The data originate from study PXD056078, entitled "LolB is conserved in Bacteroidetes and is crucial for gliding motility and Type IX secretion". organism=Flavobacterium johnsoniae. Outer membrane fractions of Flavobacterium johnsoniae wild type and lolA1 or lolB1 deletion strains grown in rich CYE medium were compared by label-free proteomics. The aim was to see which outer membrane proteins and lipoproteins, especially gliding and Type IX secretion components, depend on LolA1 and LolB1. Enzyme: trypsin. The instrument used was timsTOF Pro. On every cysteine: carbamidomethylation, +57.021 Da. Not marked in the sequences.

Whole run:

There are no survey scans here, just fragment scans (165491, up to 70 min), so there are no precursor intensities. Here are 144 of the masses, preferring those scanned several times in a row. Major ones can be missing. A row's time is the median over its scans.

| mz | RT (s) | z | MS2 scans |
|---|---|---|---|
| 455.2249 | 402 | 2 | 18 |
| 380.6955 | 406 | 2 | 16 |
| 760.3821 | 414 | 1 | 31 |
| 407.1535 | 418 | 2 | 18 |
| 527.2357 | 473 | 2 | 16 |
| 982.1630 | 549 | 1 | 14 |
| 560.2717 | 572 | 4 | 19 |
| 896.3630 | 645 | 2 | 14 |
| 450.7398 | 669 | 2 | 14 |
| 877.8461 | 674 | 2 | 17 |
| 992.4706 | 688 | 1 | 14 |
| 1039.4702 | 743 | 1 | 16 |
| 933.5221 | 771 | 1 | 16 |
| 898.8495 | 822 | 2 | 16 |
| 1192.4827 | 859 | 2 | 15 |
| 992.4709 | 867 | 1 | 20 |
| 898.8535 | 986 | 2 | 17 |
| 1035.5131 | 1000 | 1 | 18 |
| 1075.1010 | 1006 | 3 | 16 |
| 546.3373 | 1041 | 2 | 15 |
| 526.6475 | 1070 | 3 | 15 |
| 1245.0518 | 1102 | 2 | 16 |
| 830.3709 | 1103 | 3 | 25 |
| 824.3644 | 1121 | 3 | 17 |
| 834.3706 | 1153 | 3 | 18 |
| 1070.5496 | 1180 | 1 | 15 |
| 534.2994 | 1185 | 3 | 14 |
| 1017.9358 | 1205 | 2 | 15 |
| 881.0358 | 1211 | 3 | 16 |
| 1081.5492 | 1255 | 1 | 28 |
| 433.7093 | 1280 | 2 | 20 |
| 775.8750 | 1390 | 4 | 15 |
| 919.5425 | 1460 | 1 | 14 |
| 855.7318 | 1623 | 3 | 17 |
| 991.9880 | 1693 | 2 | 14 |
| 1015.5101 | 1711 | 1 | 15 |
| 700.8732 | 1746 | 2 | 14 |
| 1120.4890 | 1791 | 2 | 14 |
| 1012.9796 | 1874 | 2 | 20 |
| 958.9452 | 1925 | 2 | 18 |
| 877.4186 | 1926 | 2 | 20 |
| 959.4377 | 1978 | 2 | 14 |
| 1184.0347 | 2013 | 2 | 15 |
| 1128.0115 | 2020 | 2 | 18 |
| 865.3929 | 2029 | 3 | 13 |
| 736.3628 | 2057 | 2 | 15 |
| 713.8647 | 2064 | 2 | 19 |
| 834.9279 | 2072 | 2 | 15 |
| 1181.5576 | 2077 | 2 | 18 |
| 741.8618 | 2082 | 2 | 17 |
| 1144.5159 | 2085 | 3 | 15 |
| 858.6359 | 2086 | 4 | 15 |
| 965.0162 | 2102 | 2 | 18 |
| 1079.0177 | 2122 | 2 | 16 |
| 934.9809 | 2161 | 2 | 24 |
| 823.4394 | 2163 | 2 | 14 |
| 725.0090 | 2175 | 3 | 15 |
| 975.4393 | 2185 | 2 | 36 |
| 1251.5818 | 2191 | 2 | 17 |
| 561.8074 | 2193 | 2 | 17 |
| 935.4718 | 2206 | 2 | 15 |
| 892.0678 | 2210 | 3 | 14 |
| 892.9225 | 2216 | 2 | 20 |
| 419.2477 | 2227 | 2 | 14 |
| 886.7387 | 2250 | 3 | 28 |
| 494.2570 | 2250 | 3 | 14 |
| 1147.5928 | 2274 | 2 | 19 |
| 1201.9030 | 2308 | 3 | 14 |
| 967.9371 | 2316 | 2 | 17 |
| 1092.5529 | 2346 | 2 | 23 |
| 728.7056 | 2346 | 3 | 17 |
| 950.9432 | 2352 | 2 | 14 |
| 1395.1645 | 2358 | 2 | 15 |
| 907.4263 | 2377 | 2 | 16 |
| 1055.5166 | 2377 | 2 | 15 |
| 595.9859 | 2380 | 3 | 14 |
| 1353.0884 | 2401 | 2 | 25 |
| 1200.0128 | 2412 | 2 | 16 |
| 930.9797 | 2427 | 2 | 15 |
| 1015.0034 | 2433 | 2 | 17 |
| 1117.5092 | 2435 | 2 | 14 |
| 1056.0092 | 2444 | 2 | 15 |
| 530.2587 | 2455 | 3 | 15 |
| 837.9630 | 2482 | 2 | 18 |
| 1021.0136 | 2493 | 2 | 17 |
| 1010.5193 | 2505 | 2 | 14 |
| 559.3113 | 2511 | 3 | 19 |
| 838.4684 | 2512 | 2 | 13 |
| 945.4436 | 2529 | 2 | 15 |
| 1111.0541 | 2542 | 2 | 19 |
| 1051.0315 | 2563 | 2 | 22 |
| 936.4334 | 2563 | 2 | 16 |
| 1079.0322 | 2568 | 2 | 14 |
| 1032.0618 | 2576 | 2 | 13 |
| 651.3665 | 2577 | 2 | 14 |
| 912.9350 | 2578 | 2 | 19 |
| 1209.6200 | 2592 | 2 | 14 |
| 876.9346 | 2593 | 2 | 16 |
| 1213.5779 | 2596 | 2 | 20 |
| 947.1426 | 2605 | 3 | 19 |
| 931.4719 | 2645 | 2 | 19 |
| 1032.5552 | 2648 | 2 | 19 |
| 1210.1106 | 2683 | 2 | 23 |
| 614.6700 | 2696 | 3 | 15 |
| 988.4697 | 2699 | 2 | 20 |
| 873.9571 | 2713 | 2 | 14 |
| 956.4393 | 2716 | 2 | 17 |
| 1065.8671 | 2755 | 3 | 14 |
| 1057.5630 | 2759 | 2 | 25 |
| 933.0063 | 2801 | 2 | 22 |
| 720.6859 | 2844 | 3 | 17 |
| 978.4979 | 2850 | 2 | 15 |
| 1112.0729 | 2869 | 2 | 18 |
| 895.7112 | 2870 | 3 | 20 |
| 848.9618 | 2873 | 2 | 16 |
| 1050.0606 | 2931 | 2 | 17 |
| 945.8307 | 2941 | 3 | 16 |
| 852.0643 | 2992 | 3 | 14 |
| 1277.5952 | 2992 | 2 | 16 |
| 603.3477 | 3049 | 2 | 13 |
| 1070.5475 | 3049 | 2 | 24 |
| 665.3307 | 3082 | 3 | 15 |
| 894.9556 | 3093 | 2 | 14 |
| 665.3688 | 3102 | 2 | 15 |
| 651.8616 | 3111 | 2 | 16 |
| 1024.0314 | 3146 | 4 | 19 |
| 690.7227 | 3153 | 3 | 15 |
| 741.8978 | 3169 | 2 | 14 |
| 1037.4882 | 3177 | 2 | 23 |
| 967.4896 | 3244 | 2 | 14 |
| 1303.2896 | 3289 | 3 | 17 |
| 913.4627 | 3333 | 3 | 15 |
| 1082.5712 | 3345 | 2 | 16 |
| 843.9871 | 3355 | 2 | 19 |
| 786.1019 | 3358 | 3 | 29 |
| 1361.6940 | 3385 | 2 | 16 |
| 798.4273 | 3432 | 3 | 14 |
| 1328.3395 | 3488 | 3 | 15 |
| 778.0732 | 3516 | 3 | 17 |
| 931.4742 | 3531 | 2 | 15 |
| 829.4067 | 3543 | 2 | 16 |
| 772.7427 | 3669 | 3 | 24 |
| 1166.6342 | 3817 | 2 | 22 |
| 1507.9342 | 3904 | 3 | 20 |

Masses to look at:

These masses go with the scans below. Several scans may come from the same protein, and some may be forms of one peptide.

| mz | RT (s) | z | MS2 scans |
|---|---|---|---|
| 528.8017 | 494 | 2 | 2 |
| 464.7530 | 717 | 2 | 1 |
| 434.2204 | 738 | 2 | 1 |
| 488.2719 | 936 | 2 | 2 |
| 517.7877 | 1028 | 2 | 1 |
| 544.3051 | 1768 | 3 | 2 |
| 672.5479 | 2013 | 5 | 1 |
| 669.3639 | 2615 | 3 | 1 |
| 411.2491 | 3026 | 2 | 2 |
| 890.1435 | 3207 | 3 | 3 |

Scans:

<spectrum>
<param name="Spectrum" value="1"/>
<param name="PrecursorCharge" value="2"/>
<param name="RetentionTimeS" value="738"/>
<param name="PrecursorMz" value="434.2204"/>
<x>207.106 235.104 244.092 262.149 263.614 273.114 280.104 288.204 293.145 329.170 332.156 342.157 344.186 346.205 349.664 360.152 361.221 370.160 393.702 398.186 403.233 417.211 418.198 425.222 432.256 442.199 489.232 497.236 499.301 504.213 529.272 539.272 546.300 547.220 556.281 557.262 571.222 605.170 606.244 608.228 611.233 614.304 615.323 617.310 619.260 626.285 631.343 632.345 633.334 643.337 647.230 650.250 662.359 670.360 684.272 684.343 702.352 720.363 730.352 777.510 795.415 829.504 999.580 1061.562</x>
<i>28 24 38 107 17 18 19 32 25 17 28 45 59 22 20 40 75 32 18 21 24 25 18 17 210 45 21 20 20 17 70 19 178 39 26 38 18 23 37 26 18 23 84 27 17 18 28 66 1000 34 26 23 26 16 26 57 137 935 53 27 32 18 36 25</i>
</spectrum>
Call: FSSNAVSR
Certainty: near certain, 99%
Not ruled out: -
From: Uncharacterized membrane protein, YccA/Bax inhibitor family (SAMN05444388_101718, A0A1M5H6U9)
Peak identities: 262.149 y2, 361.221 y3, 432.256 y4, 546.300 y5, 633.334 y6, 720.363 y7, 235.104 b2, 344.186 y3-NH3, 529.272 y5-NH3, 615.323 y6-H2O, 702.352 y7-H2O, 425.222 p-H2O++, 360.152 SSNA internal

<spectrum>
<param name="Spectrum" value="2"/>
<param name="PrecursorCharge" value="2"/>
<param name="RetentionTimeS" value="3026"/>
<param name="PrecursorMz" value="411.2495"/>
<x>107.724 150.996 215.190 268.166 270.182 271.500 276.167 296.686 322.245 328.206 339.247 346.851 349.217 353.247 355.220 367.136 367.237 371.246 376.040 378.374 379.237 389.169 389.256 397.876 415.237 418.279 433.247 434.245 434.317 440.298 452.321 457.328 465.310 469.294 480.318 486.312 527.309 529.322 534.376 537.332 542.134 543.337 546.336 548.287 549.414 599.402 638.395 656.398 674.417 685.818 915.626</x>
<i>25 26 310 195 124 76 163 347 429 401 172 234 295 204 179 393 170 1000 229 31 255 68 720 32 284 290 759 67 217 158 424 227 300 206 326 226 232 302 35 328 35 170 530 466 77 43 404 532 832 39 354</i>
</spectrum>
Call: unknown

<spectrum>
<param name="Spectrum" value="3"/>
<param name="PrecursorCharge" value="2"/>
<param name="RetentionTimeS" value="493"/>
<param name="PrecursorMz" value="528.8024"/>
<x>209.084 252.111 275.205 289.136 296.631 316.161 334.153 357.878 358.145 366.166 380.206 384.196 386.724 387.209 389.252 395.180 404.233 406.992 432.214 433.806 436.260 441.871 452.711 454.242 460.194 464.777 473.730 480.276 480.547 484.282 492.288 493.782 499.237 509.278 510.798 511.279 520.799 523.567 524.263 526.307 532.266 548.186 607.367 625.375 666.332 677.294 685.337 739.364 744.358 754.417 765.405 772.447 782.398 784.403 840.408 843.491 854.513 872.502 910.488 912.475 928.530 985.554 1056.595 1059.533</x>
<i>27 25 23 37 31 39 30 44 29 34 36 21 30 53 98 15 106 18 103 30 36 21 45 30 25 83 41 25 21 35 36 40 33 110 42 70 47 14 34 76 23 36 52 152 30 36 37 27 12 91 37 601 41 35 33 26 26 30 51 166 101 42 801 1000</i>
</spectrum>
Call: AGGVFVHNKK
Certainty: near certain, 99%
Not ruled out: -
From: Probable membrane transporter protein (SAMN05444388_101439, A0A1M5GJ90)
Peak identities: 275.205 y2, 389.252 y3, 526.307 y4, 625.375 y5, 772.447 y6, 386.724 y6++, 436.260 y7++, 928.530 y8, 464.777 y8++, 985.554 y9, 782.398 b8, 910.488 b9, 509.278 y4-NH3, 1056.595 p, 380.206 HNK internal

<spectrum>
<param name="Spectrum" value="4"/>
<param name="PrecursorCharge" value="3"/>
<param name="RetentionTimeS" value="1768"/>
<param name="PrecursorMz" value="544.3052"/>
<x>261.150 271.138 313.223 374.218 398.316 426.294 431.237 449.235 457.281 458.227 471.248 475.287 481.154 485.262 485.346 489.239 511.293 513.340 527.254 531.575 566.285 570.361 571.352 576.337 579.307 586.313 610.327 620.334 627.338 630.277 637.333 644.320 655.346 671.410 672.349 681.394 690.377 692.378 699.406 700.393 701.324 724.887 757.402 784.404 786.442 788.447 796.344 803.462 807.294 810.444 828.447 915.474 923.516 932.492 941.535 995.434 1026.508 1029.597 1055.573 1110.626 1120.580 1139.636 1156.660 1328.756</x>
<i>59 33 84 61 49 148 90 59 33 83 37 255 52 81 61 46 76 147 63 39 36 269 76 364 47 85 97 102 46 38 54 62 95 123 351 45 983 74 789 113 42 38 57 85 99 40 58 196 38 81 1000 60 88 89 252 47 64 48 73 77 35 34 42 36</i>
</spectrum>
Call: KLALSGEELNTTINK
Certainty: near certain, 99%
Not ruled out: -
From: Outer membrane efflux protein (Fjoh_2733, A5FGB1)
Peak identities: 475.287 y4, 576.337 y5, 690.377 y6, 803.462 y7, 313.223 b3, 513.340 b5, 570.361 b6, 699.406 b7, 828.447 b8, 941.535 b9, 1055.573 b10, 457.281 y4-H2O, 786.442 y7-NH3, 915.474 y8-NH3, 681.394 b7-H2O, 923.516 b9-H2O, 620.334 b12-H2O++, 485.346 a5, 671.410 a7, 458.227 ELNT internal

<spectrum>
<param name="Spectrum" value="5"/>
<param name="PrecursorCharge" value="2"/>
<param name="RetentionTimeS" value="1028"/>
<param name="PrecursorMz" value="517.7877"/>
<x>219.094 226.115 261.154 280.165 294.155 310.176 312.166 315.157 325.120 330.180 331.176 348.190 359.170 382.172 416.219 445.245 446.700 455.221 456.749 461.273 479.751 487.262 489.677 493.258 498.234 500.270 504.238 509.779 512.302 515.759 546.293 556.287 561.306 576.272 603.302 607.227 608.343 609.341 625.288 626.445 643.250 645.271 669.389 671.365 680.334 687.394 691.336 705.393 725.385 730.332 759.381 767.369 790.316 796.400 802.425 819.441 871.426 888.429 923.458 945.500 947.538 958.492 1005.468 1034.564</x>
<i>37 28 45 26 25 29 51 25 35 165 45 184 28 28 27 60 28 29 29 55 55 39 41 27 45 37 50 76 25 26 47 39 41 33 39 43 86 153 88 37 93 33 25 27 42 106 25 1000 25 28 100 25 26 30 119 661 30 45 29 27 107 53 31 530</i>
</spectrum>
Call: SKNPFLSNK
Certainty: near certain, 99%
Not ruled out: -
From: Uncharacterized membrane protein, YccA/Bax inhibitor family (SAMN05444388_101718, A0A1M5H6U9)
Peak identities: 261.154 y2, 348.190 y3, 461.273 y4, 608.343 y5, 705.393 y6, 819.441 y7, 947.538 y8, 330.180 b3, 687.394 b6, 802.425 y7-NH3, 312.166 b3-H2O, 556.287 b5-H2O, 871.426 b8-NH3, 1034.564 p, 445.245 PFLS internal

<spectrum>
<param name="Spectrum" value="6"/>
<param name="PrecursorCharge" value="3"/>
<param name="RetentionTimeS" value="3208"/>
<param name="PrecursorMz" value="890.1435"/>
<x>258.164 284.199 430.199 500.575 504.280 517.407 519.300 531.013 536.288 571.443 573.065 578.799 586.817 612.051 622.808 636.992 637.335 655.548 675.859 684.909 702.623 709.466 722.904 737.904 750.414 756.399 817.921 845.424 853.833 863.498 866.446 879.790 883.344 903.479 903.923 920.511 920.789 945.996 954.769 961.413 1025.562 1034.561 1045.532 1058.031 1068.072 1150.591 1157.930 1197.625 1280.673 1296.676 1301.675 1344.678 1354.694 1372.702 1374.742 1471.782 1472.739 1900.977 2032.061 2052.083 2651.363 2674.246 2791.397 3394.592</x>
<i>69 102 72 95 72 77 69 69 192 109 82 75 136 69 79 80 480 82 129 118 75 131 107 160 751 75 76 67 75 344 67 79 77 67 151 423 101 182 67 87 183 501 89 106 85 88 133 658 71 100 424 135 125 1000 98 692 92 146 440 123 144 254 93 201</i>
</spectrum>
Call: AVIKPTVNSDFEAVYNGILTNFQK
Certainty: near certain, 99%
Not ruled out: -
From: Outer membrane efflux protein (Fjoh_2733, A5FGB1)
Peak identities: 536.288 y4, 637.335 y5, 750.414 y6, 863.498 y7, 920.511 y8, 1034.561 y9, 1197.625 y10, 1296.676 y11, 284.199 b3, 709.466 b7, 1025.562 b10, 586.817 b11++, 1301.675 b12, 1372.702 b13, 1471.782 b14, 817.921 b15++, 2032.061 b19, 903.479 y8-NH3, 675.859 y12-NH3++, 504.280 b10-H2O++, 1354.694 b13-H2O, 866.446 b16-NH3++, 1900.977 b18-H2O

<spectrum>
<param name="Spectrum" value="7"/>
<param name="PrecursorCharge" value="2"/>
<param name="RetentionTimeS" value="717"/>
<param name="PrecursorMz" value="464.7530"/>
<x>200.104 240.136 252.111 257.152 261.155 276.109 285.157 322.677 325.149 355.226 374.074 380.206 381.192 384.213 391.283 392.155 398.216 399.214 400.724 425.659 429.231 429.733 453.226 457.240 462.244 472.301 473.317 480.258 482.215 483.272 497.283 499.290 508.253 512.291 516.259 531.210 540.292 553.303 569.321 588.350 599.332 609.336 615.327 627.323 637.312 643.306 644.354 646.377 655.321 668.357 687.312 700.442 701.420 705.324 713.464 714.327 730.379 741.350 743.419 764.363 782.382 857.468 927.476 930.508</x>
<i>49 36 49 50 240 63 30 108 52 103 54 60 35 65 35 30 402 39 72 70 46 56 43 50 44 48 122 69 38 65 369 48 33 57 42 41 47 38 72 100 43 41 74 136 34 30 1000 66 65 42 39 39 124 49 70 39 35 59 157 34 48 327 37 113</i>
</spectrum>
Relative to scan 3, the neutral mass is about 128.10 Da lighter. Shared peaks include scan 3's b8. Moved by the same mass, divided by the ion's charge: that scan's y3 to 261.155 (y2 here), y4 to 398.216 (y3 here), y5 to 497.283 (y4 here), y6 to 644.354 (y5 here), y6++ to 322.677 (y5++ here).
Call: AGGVFVHNK
Certainty: near certain, 99%
Not ruled out: -
From: Probable membrane transporter protein (SAMN05444388_101439, A0A1M5GJ90)
Peak identities: 261.155 y2, 398.216 y3, 497.283 y4, 644.354 y5, 322.677 y5++, 743.419 y6, 400.724 y7++, 857.468 y8, 429.231 y8++, 285.157 b4, 668.357 b7, 782.382 b8, 380.206 y3-H2O, 381.192 y3-NH3, 480.258 y4-NH3, 627.323 y5-NH3, 252.111 HN internal, 483.272 VFVH internal

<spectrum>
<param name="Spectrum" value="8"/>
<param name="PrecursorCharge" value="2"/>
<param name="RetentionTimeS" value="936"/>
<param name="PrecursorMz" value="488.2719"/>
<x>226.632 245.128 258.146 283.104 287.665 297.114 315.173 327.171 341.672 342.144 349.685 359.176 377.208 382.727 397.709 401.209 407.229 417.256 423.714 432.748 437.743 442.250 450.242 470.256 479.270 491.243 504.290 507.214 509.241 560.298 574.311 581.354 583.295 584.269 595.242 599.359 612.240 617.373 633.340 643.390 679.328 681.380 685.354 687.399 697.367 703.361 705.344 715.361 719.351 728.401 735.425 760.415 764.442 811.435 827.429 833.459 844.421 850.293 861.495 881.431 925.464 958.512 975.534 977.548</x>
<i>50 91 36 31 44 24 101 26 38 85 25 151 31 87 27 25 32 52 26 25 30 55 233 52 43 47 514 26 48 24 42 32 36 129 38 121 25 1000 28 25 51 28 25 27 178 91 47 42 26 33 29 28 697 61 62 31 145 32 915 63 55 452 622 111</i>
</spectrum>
Call: NPFLSNKR
Certainty: near certain, 99%
Not ruled out: -
From: Uncharacterized membrane protein, YccA/Bax inhibitor family (SAMN05444388_101718, A0A1M5H6U9)
Peak identities: 417.256 y3, 504.290 y4, 617.373 y5, 764.442 y6, 382.727 y6++, 861.495 y7, 359.176 b3, 599.359 y5-H2O, 342.144 b3-NH3, 479.270 p-H2O++, 975.534 p, 245.128 PF internal

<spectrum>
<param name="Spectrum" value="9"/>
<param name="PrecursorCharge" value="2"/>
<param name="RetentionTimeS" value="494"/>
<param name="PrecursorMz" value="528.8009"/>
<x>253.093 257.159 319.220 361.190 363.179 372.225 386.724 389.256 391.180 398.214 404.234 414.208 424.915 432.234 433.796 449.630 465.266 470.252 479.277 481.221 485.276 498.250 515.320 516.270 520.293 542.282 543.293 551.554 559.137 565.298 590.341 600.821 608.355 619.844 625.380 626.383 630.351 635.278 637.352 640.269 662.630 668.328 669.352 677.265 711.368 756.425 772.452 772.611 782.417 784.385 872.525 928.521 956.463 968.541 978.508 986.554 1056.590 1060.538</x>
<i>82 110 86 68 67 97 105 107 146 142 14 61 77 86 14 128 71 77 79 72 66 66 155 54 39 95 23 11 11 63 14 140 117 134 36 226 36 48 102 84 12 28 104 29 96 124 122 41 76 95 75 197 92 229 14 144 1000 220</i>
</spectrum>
Same precursor as scan 3 and at about the same time. The peaks in common include scan 3's y3, y5, y6, y6++ and y8.
Call: AGGVFVHNKK
Certainty: very likely, 90%
Not ruled out: -
From: Probable membrane transporter protein (SAMN05444388_101439, A0A1M5GJ90)
Peak identities: 389.256 y3, 625.380 y5, 772.452 y6, 386.724 y6++, 928.521 y8, 372.225 y3-NH3, 608.355 y5-NH3, 968.541 y9-NH3, 414.208 b5-H2O, 520.293 p-NH3++

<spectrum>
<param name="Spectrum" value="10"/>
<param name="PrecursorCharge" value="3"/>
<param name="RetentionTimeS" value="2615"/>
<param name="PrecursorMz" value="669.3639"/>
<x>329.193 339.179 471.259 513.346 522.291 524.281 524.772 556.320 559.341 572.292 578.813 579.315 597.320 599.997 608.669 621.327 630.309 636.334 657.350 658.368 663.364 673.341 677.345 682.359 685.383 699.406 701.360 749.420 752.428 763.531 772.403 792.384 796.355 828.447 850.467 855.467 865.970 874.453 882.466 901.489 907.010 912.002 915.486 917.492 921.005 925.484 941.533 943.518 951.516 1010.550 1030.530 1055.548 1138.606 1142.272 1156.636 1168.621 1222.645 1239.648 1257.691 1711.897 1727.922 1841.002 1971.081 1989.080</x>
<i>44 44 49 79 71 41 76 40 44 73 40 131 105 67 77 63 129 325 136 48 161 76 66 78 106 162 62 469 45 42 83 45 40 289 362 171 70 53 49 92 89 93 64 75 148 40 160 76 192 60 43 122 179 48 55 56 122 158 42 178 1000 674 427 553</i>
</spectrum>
Compared with scan 4, the neutral mass is about 375.18 Da heavier. The peaks in common include scan 4's b5, b7, b8 and b9. Moved by the same mass: that scan's y4 to 850.467 (y7 here), y5 to 951.516 (y8 here).
Call: KLALSGEELNTTINKDLF
Certainty: near certain, 99%
Not ruled out: -
From: Outer membrane efflux protein (Fjoh_2733, A5FGB1)
Peak identities: 522.291 y4, 636.334 y5, 749.420 y6, 850.467 y7, 951.516 y8, 513.346 b5, 699.406 b7, 828.447 b8, 941.533 b9, 1156.636 b11, 578.813 b11++, 1727.922 b16, 1841.002 b17, 921.005 b17++, 524.281 y9-H2O++, 524.772 y9-NH3++, 874.453 y16-NH3++, 1138.606 b11-H2O, 1239.648 b12-H2O, 855.467 b16-H2O++, 912.002 b17-H2O++, 663.364 p-H2O+++, 471.259 INKD internal

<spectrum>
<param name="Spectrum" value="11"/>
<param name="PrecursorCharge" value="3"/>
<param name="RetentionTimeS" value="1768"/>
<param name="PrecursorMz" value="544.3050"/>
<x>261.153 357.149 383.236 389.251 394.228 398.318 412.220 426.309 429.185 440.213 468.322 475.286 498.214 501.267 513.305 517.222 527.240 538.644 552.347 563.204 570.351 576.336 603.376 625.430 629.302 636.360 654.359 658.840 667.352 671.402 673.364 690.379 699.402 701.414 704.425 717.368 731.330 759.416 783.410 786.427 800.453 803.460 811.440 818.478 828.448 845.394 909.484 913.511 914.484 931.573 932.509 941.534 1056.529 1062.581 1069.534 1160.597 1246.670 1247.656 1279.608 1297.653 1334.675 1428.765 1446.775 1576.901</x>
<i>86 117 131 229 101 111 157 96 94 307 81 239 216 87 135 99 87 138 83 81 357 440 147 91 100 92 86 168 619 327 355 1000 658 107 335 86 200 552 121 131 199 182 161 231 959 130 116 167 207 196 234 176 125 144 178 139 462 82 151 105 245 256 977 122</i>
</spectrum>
Same precursor as scan 4 and at about the same time. Recurring here: that scan's b6, b7, b8, b9, y4, y5, y6 and y7.
Call: KLALSGEELNTTINK
Certainty: near certain, 99%
Not ruled out: -
From: Outer membrane efflux protein (Fjoh_2733, A5FGB1)
Peak identities: 261.153 y2, 475.286 y4, 576.336 y5, 690.379 y6, 803.460 y7, 932.509 y8, 426.309 b4, 570.351 b6, 699.402 b7, 828.448 b8, 941.534 b9, 673.364 y6-NH3, 786.427 y7-NH3, 914.484 y8-H2O, 552.347 b6-H2O, 800.453 a8

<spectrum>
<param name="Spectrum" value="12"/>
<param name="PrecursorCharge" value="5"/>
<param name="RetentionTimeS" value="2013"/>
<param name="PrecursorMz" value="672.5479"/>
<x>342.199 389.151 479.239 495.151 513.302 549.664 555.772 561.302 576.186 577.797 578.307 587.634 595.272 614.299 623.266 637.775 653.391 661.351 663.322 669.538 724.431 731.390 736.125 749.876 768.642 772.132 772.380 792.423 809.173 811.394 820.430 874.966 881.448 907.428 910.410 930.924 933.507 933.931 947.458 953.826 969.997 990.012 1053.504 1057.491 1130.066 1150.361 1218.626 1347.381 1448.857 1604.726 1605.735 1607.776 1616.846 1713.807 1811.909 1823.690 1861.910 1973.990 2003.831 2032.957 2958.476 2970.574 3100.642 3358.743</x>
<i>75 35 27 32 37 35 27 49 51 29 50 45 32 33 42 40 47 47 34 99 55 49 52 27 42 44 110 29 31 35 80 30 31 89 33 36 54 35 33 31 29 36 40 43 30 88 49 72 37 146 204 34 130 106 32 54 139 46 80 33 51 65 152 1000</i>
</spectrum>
Call: not identified

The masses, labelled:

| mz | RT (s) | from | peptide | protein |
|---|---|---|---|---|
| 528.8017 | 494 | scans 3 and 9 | AGGVFVHNKK | Probable membrane transporter protein (A0A1M5GJ90) |
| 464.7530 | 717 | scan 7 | AGGVFVHNK | Probable membrane transporter protein (A0A1M5GJ90) |
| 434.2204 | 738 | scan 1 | FSSNAVSR | Uncharacterized membrane protein, YccA/Bax inhibitor family (A0A1M5H6U9) |
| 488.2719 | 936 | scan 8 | NPFLSNKR | Uncharacterized membrane protein, YccA/Bax inhibitor family (A0A1M5H6U9) |
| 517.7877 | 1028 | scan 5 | SKNPFLSNK | Uncharacterized membrane protein, YccA/Bax inhibitor family (A0A1M5H6U9) |
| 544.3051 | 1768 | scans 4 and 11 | KLALSGEELNTTINK | Outer membrane efflux protein (A5FGB1) |
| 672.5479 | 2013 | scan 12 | unlabelled | - |
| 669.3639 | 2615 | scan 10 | KLALSGEELNTTINKDLF | Outer membrane efflux protein (A5FGB1) |
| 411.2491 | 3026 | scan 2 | unlabelled | - |
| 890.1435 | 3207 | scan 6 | AVIKPTVNSDFEAVYNGILTNFQK | Outer membrane efflux protein (A5FGB1) |

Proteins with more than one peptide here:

- Scans 1, 5 and 8: 3 peptides of Uncharacterized membrane protein, YccA/Bax inhibitor family (SAMN05444388_101718, A0A1M5H6U9). These scans cover residues 5-22 of its 257 residues.
- Scans 3, 7 and 9: 2 peptides of Probable membrane transporter protein (SAMN05444388_101439, A0A1M5GJ90). These scans cover residues 56-65 of its 260 residues.
- Scans 4, 6, 10 and 11: 3 peptides of Outer membrane efflux protein (Fjoh_2733, A5FGB1). These scans cover residues 347-370 and 398-415 of its 415 residues.